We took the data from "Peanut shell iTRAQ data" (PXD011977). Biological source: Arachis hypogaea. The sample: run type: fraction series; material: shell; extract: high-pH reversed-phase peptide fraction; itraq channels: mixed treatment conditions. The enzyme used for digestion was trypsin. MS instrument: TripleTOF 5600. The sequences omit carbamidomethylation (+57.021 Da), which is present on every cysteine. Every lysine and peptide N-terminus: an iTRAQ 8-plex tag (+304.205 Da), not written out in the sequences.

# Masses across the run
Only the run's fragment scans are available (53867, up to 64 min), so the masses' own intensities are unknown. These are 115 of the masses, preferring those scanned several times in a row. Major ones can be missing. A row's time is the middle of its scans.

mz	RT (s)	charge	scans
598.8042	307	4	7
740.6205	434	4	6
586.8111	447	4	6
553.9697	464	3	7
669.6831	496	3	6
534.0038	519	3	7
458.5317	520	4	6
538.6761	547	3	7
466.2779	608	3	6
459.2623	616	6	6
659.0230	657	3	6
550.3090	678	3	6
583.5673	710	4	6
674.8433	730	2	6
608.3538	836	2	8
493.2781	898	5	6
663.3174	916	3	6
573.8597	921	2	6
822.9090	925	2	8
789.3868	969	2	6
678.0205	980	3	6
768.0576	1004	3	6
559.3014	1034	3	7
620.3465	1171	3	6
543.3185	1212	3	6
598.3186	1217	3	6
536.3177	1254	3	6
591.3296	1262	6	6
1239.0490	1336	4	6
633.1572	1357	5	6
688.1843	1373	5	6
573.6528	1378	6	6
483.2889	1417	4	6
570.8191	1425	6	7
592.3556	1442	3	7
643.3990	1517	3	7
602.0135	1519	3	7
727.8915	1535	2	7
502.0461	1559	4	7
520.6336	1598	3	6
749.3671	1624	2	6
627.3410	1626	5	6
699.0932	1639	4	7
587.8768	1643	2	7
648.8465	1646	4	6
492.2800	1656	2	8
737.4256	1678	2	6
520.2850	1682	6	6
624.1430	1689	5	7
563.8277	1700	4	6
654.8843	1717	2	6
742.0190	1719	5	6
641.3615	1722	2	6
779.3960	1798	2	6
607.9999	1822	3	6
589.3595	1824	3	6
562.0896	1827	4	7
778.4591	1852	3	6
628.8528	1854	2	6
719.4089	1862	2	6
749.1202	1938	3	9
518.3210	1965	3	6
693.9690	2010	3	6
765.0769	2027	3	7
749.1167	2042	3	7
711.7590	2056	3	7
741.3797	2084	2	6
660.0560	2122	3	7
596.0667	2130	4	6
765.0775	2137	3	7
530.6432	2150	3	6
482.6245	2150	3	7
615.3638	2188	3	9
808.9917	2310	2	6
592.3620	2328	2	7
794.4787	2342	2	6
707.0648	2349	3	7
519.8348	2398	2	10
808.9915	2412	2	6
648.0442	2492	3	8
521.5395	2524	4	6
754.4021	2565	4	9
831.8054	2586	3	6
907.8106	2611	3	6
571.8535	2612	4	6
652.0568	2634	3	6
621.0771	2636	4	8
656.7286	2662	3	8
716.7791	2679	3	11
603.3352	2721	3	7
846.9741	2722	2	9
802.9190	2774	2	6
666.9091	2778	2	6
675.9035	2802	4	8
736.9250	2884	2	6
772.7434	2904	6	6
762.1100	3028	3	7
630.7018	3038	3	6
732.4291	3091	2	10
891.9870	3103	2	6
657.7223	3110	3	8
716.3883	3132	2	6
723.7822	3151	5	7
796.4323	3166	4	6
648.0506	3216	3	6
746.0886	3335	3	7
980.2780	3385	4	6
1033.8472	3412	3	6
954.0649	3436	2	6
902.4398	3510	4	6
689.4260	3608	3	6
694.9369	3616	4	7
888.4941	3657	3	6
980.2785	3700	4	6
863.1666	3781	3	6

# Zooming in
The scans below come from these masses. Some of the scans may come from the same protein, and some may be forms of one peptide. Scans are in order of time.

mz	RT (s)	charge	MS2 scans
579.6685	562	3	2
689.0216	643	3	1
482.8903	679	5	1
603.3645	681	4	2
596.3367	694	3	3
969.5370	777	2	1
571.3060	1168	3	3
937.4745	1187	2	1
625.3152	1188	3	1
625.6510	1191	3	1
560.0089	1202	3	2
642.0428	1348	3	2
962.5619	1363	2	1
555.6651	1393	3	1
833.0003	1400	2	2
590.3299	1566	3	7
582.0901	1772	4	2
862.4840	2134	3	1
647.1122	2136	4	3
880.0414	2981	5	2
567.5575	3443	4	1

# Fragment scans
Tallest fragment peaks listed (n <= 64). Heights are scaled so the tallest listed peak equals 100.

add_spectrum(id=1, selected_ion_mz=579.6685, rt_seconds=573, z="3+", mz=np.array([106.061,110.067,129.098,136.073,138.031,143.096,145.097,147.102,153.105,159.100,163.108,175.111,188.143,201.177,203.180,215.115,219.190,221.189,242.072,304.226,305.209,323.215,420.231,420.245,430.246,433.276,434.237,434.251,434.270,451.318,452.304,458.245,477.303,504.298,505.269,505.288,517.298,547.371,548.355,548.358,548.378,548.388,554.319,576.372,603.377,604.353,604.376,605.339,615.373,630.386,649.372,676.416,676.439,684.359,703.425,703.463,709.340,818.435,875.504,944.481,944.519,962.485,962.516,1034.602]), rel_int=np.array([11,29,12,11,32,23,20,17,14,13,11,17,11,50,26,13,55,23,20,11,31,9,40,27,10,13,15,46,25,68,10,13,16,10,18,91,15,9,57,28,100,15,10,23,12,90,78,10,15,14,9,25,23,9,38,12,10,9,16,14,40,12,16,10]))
Assignments: no ion series assigned
First choice: unknown

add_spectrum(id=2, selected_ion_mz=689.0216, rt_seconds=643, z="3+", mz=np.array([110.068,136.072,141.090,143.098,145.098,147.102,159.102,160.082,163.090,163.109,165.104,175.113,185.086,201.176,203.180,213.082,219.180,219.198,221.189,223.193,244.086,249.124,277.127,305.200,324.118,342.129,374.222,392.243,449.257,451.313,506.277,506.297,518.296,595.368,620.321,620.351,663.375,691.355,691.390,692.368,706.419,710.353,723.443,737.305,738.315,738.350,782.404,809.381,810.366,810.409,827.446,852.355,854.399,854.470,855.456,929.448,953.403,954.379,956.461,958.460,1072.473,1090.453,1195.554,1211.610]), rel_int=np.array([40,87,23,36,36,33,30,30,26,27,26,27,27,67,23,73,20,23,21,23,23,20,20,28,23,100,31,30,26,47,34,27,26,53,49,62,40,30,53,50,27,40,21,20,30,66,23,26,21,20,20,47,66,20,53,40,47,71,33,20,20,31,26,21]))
Assignments:
mz,ion
451.313,y1+
595.368,y3+
723.443,y4+
1211.610,y8+
392.243,b1+
506.297,b2+
620.321,b3+
691.355,b4+
1195.554,b8+
First choice: SNNAYPDEFQGSK (0.90)

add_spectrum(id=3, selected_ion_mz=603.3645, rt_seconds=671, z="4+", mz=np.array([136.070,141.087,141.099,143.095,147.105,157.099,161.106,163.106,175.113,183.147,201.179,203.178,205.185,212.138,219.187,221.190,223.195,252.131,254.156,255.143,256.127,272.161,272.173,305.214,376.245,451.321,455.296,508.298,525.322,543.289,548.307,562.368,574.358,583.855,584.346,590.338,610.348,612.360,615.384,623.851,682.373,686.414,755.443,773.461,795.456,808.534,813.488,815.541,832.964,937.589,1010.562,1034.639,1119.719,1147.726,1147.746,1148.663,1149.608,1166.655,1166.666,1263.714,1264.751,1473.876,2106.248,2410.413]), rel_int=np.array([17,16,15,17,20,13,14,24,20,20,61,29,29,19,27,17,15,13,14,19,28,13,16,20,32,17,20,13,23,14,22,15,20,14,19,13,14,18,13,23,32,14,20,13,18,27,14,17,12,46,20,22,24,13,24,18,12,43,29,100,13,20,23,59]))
Assignments:
mz,ion
272.173,y2+
525.322,y4+
612.360,y5+
1166.666,y11+
1263.714,y12+
1473.876,y14+
376.245,b1+
808.534,b2+
937.589,b3+
1034.639,b4+
1147.726,b5+
574.358,b5++
255.143,y2-NH3+
508.298,y4-NH3+
682.373,y6-NH3+
795.456,y7-NH3+
1148.663,y11-H2O+
623.851,y12-NH3++
252.131,int PPG
256.127,int PGT
305.214,cleaved tag
First choice: AKEPLPPGTVLSSPRPR (0.99)

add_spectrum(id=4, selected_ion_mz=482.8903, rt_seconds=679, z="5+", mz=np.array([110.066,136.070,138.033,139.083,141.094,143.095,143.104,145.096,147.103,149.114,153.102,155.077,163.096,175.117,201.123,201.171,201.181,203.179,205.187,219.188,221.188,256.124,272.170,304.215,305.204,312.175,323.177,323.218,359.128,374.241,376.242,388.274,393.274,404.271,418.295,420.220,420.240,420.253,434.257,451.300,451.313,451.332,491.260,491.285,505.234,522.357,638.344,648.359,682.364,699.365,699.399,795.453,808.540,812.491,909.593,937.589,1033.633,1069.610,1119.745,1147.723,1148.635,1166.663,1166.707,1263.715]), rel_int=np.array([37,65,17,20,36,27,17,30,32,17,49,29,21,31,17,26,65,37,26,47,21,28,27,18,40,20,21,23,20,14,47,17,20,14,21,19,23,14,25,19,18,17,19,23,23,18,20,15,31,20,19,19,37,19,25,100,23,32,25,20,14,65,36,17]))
The same neutral mass as scan 3, in a different charge state and at about the same time. Shared peaks include that scan's b2+, b3+, b5+, y2+, y11+ and y12+.
Assignments:
mz,ion
175.117,y1+
272.170,y2+
699.399,y6+
1069.610,y10+
1166.663,y11+
1263.715,y12+
808.540,b2+
937.589,b3+
1147.723,b5+
682.364,y6-NH3+
795.453,y7-NH3+
1148.635,y11-H2O+
909.593,a3+
First choice: AKEPLPPGTVLSSPRPR (0.99)

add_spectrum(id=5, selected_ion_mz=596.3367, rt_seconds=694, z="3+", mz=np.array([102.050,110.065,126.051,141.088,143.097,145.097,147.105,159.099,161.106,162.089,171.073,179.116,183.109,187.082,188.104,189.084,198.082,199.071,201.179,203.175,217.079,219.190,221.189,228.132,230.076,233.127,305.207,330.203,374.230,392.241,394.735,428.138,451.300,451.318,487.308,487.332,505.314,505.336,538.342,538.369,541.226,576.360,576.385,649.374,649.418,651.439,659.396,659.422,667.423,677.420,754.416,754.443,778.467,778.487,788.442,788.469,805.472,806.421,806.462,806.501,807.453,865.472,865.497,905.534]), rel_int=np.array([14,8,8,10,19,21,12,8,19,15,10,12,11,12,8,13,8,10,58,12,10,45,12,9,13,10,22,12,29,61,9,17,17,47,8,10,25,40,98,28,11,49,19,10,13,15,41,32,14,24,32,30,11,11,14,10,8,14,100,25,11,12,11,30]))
Assignments:
mz,ion
451.318,y1+
538.342,y2+
754.416,y4+
392.241,b1+
505.336,b2+
576.360,b3+
677.420,b4+
806.462,b5+
905.534,b6+
649.374,y3-H2O+
865.472,y5-NH3+
659.396,b4-H2O+
788.442,b5-H2O+
649.418,a4+
228.132,int VQ
First choice: SIATEVQSESK (0.99)

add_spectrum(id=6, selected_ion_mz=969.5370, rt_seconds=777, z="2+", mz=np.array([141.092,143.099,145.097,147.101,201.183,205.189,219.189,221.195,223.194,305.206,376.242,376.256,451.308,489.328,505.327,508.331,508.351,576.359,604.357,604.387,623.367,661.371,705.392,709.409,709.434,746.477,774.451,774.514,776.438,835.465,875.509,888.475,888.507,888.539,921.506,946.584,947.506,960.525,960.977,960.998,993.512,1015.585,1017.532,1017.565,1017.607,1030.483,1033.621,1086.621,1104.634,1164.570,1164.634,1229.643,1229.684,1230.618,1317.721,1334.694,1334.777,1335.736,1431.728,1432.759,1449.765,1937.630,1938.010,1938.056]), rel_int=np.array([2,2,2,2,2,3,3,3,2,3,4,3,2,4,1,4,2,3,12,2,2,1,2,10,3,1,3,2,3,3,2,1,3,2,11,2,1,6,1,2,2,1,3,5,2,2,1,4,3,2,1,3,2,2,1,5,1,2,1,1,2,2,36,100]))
Assignments:
mz,ion
709.409,y4+
921.506,y6+
1164.570,y8+
1334.694,y10+
376.256,b1+
489.328,b2+
604.357,b3+
661.371,b4+
774.451,b5+
888.507,b6+
1017.565,b7+
1229.643,b9+
1431.728,y11-H2O+
576.359,a3+
960.525,prec-H2O++
960.998,prec-NH3++
First choice: ALDGLNEPN(deam)GSNK (0.98)

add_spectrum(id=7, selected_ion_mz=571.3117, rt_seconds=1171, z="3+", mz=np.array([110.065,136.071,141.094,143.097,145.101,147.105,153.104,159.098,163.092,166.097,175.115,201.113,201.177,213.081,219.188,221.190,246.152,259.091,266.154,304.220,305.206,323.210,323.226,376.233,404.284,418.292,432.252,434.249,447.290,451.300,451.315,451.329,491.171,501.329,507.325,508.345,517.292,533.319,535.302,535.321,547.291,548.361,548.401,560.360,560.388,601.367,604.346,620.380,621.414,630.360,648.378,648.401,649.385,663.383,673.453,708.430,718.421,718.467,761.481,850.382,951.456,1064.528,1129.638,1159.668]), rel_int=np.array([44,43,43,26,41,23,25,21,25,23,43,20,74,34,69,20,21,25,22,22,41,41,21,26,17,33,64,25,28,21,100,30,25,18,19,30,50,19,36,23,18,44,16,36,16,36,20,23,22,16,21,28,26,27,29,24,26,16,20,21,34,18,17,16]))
Assignments:
mz,ion
432.252,y4+
547.291,y5+
850.382,y8+
951.456,y9+
1064.528,y10+
434.249,b1+
535.302,b2+
648.378,b3+
761.481,b4+
517.292,b2-H2O+
620.380,a3+
First choice: ETILTSSEDGSLR (0.99)

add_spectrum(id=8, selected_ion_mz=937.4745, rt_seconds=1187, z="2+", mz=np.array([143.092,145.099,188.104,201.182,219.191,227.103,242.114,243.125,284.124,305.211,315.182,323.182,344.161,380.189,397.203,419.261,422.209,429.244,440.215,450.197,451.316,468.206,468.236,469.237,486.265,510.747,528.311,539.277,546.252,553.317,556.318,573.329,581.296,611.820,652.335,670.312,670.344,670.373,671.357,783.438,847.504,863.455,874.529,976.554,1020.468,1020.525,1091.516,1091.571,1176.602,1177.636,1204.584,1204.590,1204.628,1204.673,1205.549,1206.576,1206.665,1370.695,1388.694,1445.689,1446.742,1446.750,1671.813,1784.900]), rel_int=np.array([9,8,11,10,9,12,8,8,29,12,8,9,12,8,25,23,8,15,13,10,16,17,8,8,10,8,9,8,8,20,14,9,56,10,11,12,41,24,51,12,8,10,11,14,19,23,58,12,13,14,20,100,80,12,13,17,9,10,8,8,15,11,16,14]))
Assignments:
mz,ion
429.244,y4+
486.265,y5+
670.344,y7+
783.438,y8+
419.261,b1+
556.318,b2+
671.357,b3+
1020.468,b6+
1091.516,b7+
546.252,b7++
1204.590,b8+
1388.694,b10+
1445.689,b11+
1671.813,b13+
1784.900,b14+
652.335,y7-H2O+
1370.695,b10-H2O+
528.311,a2+
1176.602,a8+
242.114,int PSG
581.296,int PSGPEL
First choice: NHDGYEALPSGPELA (0.99)

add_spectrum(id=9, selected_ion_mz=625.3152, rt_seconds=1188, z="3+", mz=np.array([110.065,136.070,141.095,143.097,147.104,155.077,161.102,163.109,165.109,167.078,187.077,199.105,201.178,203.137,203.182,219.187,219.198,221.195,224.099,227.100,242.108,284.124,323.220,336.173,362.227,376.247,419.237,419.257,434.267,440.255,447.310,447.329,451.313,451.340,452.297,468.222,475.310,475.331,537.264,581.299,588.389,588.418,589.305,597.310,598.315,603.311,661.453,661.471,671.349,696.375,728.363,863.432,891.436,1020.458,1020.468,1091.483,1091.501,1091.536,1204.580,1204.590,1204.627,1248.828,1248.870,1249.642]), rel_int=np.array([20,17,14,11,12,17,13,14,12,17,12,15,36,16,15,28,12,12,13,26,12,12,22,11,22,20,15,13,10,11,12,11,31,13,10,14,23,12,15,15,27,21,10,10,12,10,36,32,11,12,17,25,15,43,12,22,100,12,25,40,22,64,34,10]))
The same neutral mass as scan 8, at another charge and at about the same time. Shared peaks include scan 8's b1+, b3+, b6+, b7+ and b8+.
Assignments:
mz,ion
203.137,y2+
419.257,b1+
671.349,b3+
336.173,b3++
728.363,b4+
891.436,b5+
1020.468,b6+
1091.501,b7+
1204.590,b8+
863.432,a5+
First choice: NHDGYEALPSGPELA (0.99)

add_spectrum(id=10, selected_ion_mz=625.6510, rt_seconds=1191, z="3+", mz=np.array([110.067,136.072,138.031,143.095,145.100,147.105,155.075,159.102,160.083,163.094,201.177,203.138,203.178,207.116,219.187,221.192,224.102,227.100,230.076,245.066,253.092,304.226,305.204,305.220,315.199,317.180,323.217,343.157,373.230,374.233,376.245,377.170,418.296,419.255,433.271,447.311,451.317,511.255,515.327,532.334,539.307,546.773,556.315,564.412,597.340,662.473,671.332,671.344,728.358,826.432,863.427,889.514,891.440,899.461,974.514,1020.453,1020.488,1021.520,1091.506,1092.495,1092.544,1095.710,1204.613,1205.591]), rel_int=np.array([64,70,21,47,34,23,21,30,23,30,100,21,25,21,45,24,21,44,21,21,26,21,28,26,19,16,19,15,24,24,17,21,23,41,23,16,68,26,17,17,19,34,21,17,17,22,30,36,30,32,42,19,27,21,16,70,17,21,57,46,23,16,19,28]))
Assignments:
mz,ion
203.138,y2+
419.255,b1+
556.315,b2+
671.344,b3+
728.358,b4+
891.440,b5+
1020.453,b6+
1091.506,b7+
1204.613,b8+
863.427,a5+
First choice: NHDGYEALPSGPELA selected as M+1 (0.99)

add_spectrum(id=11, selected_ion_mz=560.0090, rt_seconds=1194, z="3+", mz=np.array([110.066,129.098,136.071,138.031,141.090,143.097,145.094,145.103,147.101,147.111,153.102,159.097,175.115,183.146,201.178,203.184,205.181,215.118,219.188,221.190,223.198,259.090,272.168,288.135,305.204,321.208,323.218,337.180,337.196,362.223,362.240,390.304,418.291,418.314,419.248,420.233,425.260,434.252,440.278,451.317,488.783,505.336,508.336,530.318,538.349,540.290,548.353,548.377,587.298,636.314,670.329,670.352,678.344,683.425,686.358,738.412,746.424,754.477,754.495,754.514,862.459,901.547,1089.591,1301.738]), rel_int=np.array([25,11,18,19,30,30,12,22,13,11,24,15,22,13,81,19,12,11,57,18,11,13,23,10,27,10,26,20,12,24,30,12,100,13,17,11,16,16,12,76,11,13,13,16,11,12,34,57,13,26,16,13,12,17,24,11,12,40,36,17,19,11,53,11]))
Assignments:
mz,ion
451.317,y1+
548.377,y2+
418.291,b1+
754.477,b5+
901.547,b6+
390.304,a1+
First choice: LPPAAFASAPK (0.99)

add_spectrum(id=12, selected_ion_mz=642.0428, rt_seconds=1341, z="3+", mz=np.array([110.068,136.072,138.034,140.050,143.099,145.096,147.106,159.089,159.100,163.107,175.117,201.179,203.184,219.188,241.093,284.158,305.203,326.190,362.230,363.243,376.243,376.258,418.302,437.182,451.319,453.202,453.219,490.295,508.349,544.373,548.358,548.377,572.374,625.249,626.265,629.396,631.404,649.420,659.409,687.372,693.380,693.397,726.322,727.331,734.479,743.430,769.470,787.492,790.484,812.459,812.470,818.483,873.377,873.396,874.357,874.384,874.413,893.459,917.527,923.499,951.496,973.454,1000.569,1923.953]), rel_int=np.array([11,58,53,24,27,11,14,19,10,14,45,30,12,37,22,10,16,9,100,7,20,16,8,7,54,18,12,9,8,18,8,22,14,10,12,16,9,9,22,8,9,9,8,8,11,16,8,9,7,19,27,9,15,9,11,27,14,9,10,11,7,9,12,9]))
Assignments:
mz,ion
451.319,y1+
548.377,y2+
649.420,y3+
362.230,b1+
490.295,b2+
818.483,b5+
917.527,b6+
631.404,y3-H2O+
687.372,b4-H2O+
1000.569,b7-H2O+
159.089,imm. W
First choice: GQQSLVTWATPK (0.99)

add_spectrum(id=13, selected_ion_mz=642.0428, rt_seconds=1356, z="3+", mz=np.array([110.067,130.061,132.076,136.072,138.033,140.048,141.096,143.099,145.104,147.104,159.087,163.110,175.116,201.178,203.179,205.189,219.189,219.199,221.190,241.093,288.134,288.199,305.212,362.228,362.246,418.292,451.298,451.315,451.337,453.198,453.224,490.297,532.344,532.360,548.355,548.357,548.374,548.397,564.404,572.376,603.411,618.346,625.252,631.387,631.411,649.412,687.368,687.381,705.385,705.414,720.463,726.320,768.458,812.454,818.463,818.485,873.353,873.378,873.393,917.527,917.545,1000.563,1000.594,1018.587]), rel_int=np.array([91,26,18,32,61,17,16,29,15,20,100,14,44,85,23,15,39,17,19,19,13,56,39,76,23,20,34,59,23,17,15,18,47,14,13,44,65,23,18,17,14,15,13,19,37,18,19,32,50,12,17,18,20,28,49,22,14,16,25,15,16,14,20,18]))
Same precursor as scan 12 and at about the same time. The peaks in common include scan 12's b1+, b2+, b6+, y1+, y2+ and y3+.
Assignments:
mz,ion
451.315,y1+
548.374,y2+
649.412,y3+
720.463,y4+
362.228,b1+
490.297,b2+
618.346,b3+
705.385,b4+
818.463,b5+
917.527,b6+
1018.587,b7+
631.411,y3-H2O+
687.368,b4-H2O+
1000.563,b7-H2O+
305.212,cleaved tag
First choice: GQQSLVTWATPK (0.99)

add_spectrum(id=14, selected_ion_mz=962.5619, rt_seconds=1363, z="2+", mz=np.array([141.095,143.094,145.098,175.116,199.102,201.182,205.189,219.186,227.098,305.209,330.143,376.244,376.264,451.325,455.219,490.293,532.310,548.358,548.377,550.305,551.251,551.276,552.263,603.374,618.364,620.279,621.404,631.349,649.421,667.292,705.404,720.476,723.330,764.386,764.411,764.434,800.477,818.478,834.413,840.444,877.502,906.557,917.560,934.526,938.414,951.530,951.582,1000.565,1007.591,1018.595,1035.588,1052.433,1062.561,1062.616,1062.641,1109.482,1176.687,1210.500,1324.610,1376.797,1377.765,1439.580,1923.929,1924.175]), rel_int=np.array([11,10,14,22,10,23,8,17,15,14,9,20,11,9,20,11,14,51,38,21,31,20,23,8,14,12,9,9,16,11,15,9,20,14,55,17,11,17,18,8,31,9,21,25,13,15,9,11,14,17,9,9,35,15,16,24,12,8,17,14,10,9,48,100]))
Same neutral mass as scan 12, at another charge and at about the same time. The peaks in common include scan 12's b2+, b5+, y1+, y2+ and y3+.
Assignments:
mz,ion
451.325,y1+
548.377,y2+
649.421,y3+
720.476,y4+
906.557,y5+
1007.591,y6+
490.293,b2+
618.364,b3+
705.404,b4+
818.478,b5+
917.560,b6+
1018.595,b7+
800.477,b5-H2O+
1000.565,b7-H2O+
First choice: GQQSLVTWATPK (0.90)

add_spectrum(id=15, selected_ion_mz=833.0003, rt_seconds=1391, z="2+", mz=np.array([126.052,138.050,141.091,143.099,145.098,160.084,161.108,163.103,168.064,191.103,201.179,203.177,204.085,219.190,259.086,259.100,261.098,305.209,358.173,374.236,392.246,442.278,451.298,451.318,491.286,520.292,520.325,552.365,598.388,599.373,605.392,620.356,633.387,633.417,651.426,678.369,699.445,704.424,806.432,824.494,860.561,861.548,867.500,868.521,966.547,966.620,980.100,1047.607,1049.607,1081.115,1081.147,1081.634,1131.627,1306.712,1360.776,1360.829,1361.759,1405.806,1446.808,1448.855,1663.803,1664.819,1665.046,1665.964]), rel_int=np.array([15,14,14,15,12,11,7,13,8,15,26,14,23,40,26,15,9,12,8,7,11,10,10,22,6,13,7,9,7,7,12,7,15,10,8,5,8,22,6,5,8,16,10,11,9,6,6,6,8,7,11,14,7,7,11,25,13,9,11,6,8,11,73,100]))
Assignments:
mz,ion
451.318,y1+
598.388,y2+
392.246,b1+
633.387,b3+
704.424,b4+
867.500,b5+
966.547,b6+
1049.607,b7-H2O+
605.392,a3+
First choice: SQIAYVTFK (0.90)

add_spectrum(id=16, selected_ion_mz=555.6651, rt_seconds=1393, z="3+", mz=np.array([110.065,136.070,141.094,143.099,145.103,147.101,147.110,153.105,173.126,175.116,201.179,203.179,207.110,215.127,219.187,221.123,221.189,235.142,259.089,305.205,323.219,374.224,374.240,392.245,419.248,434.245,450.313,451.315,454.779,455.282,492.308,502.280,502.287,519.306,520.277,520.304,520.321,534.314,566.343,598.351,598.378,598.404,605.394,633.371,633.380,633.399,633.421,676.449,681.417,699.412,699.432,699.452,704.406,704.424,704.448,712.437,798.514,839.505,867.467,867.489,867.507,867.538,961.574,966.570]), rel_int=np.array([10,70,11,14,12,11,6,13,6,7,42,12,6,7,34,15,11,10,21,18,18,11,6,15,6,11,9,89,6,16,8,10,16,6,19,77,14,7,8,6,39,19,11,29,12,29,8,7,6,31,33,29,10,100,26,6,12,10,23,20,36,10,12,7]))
The same neutral mass as scan 15, in a different charge state and at about the same time. Recurring here: that scan's b1+, b3+, b4+, b5+, y1+ and y2+.
Assignments:
mz,ion
451.315,y1+
598.378,y2+
699.432,y3+
798.514,y4+
961.574,y5+
392.245,b1+
520.304,b2+
633.380,b3+
704.424,b4+
867.489,b5+
966.570,b6+
681.417,y3-H2O+
502.287,b2-H2O+
492.308,a2+
605.394,a3+
First choice: SQIAYVTFK (0.99)

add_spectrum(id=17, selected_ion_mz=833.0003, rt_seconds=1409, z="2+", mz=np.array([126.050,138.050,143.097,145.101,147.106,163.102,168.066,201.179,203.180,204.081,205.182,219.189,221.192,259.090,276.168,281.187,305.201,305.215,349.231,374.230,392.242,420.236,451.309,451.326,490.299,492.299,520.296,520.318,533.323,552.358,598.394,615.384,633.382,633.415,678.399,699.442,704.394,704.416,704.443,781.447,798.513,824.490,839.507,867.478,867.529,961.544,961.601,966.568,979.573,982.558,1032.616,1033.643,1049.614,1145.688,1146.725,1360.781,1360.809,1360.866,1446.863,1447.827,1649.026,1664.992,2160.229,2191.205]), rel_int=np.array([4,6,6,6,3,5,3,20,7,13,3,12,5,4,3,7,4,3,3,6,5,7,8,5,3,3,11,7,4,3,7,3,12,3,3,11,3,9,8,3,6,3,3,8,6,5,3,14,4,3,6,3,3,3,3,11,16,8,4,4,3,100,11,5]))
The same precursor as scan 15 and at about the same time. Recurring here: scan 15's b1+, b3+, b4+, b6+, y1+ and y2+.
Assignments:
mz,ion
451.326,y1+
598.394,y2+
699.442,y3+
798.513,y4+
1032.616,y6+
1145.688,y7+
392.242,b1+
520.296,b2+
633.382,b3+
704.416,b4+
867.478,b5+
966.568,b6+
615.384,b3-H2O+
1049.614,b7-H2O+
492.299,a2+
824.490,prec-NH3++
1664.992,prec+
305.215,cleaved tag
First choice: SQIAYVTFK (0.99)

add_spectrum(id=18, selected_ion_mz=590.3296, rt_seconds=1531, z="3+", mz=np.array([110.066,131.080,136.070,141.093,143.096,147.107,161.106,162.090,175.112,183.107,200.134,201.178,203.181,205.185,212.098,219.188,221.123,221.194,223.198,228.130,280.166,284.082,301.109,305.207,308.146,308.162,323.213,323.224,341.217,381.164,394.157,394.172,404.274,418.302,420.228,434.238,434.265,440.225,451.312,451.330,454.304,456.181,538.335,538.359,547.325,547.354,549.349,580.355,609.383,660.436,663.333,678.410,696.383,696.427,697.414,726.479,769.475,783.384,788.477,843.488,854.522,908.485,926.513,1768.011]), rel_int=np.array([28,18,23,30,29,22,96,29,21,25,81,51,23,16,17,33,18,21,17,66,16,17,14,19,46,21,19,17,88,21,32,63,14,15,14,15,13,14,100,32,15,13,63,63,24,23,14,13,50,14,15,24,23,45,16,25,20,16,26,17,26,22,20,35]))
Assignments: no ion series assigned
First choice: unknown

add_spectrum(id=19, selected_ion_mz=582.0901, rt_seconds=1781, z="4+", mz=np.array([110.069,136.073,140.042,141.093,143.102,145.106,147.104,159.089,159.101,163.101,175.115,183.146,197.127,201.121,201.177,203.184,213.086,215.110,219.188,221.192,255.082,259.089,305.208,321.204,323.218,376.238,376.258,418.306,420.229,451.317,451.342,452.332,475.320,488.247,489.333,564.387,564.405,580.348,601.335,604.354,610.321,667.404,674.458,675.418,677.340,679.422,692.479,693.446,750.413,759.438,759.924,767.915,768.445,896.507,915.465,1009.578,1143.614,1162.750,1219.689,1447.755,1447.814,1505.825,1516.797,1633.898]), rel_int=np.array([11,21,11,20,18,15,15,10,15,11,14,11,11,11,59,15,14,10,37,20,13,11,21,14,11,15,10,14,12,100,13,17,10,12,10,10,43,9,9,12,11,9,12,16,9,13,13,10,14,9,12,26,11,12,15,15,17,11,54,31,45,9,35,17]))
Assignments:
mz,ion
451.317,y1+
564.405,y2+
376.258,b1+
1219.689,b8+
767.915,b11++
1633.898,b12+
674.458,y3-H2O+
1447.814,y10-H2O+
601.335,b8-H2O++
1516.797,b11-H2O+
First choice: ATLNRFPDIDSVQLK (0.90)

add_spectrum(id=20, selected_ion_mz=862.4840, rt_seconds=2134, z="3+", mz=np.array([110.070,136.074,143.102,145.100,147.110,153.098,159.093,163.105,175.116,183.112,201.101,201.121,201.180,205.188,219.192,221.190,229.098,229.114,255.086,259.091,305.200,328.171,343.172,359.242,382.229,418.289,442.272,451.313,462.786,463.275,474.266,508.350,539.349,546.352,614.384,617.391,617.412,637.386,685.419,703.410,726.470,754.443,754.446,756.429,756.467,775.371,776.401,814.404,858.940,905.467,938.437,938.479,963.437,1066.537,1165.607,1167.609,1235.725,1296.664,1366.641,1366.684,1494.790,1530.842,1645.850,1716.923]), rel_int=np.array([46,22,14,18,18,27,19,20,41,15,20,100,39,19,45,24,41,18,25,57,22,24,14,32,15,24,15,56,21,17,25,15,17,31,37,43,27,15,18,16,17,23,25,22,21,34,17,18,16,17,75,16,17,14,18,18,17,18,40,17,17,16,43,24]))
Assignments:
mz,ion
451.313,y1+
614.384,y2+
685.419,y3+
756.467,y4+
418.289,b1+
546.352,b3+
617.391,b4+
754.446,b5+
462.786,b7++
1530.842,b12+
1645.850,b13+
858.940,b14++
1235.725,b10-NH3+
110.070,imm. H
136.074,imm. Y
First choice: LGAAHLGLSQYDDAIAAYK (0.99)

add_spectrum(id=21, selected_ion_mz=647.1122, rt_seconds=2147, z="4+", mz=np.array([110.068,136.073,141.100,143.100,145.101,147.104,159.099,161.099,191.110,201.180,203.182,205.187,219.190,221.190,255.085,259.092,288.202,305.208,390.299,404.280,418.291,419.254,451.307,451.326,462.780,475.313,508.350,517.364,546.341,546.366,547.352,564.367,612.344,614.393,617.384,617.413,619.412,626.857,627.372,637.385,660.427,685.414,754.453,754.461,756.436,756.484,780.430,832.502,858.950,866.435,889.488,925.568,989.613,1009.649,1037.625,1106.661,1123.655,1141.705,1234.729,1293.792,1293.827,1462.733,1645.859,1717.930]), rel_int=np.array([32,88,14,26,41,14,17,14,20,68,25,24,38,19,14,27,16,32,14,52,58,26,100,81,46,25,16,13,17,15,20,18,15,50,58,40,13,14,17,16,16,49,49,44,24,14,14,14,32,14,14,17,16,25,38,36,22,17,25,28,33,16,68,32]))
Same neutral mass as scan 20, in a different charge state and at about the same time. Recurring here: scan 20's b1+, b4+, b5+, b7++, b13+, b14++, y2+ and y3+.
Assignments:
mz,ion
451.326,y1+
614.393,y2+
685.414,y3+
418.291,b1+
475.313,b2+
546.366,b3+
617.384,b4+
754.453,b5+
462.780,b7++
1037.625,b8+
626.857,b10++
1645.859,b13+
858.950,b14++
1106.661,b9-H2O+
1234.729,b10-H2O+
390.299,a1+
1009.649,a8+
136.073,imm. Y
First choice: LGAAHLGLSQYDDAIAAYK (0.99)

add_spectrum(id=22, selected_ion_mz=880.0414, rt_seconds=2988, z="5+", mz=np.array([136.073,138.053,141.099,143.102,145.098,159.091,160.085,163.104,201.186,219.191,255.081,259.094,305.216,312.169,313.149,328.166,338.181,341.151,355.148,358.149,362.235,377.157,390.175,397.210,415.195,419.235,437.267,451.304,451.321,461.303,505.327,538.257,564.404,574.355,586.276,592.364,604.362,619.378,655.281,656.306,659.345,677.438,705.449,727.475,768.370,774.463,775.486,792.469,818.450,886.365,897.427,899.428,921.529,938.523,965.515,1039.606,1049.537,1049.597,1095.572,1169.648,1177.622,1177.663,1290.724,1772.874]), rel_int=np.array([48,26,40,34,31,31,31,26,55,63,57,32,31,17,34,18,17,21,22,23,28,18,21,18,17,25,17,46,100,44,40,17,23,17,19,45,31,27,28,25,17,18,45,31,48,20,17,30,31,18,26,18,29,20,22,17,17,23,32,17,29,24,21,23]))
Assignments: no ion series assigned
First choice: not identified

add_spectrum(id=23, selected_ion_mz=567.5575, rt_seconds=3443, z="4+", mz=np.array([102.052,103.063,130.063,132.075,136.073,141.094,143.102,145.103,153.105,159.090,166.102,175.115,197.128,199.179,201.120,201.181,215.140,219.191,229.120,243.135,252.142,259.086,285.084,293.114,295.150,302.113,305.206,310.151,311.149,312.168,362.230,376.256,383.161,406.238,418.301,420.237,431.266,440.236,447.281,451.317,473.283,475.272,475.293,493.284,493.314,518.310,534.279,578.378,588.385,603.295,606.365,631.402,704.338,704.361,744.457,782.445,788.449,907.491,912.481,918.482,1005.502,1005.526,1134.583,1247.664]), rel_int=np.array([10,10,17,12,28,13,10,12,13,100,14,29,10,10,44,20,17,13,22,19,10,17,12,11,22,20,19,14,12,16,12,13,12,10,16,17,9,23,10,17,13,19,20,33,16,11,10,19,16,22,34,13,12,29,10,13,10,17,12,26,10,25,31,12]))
Assignments:
mz,ion
175.115,y1+
440.236,y3+
603.295,y4+
704.338,y5+
918.482,y7+
1005.502,y8+
493.284,b2+
606.365,b3+
907.491,b5+
295.150,y2-NH3+
475.272,b2-H2O+
578.378,a3+
136.073,imm. Y
159.090,imm. W
First choice: TSLWDLLESTLTYQHR (0.99)

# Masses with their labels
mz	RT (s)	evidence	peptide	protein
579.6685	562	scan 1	unknown	-
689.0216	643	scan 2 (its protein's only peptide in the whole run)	SNNAYPDEFQGSK	UDP-glycosyltransferase (A0A444ZPU0) (rests on one peptide)
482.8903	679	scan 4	AKEPLPPGTVLSSPRPR	HMG-Y-related protein A (A0A445C661)
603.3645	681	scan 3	AKEPLPPGTVLSSPRPR	HMG-Y-related protein A (A0A445C661)
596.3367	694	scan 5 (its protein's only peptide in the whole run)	SIATEVQSESK	Coatomer subunit beta' (A0A445BQ71) (rests on one peptide)
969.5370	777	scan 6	ALDGLNEPN(deam)GSNK	HMG-Y-related protein A (A0A445C661)
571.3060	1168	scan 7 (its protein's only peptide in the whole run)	ETILTSSEDGSLR	Uncharacterized protein (A0A445CPV6) (rests on one peptide)
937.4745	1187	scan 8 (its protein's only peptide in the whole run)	NHDGYEALPSGPELA	Calcium-transporting ATPase (A0A445E0J4) (rests on one peptide)
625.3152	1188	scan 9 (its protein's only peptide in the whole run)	NHDGYEALPSGPELA	Calcium-transporting ATPase (A0A445E0J4) (rests on one peptide)
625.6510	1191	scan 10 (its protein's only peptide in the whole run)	NHDGYEALPSGPELA selected as M+1	Calcium-transporting ATPase (A0A445E0J4) (rests on one peptide)
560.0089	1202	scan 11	LPPAAFASAPK	RRM domain-containing protein (A0A444WVS5)
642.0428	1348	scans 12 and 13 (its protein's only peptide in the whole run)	GQQSLVTWATPK	non-specific serine/threonine protein kinase (A0A444YIX7) (rests on one peptide)
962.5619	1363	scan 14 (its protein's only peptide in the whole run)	GQQSLVTWATPK	non-specific serine/threonine protein kinase (A0A444YIX7) (rests on one peptide)
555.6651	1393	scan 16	SQIAYVTFK	RRM domain-containing protein (A0A444WVS5)
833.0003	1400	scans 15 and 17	SQIAYVTFK	RRM domain-containing protein (A0A444WVS5)
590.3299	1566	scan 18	unknown	-
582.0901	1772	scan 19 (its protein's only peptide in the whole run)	ATLNRFPDIDSVQLK	Uricase (A0A445EB85) (rests on one peptide)
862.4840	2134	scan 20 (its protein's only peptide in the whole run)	LGAAHLGLSQYDDAIAAYK	STI1 domain-containing protein (A0A445D9P5) (rests on one peptide)
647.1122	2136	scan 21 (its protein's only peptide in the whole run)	LGAAHLGLSQYDDAIAAYK	STI1 domain-containing protein (A0A445D9P5) (rests on one peptide)
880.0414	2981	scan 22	unknown	-
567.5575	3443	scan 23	TSLWDLLESTLTYQHR	UDP-glucuronate decarboxylase (A0A445BW80)

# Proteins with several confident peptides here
- Scans 3, 4 and 6: 2 peptides of HMG-Y-related protein A (Ahy_A07g032173, A0A445C661). These scans cover residues 22-34 and 95-111 of its 181 residues.
- Scans 11, 15, 16 and 17: 2 peptides of RRM domain-containing protein (Ahy_Scaffold1g107411, A0A444WVS5). These scans cover residues 43-51 and 82-92 of its 281 residues.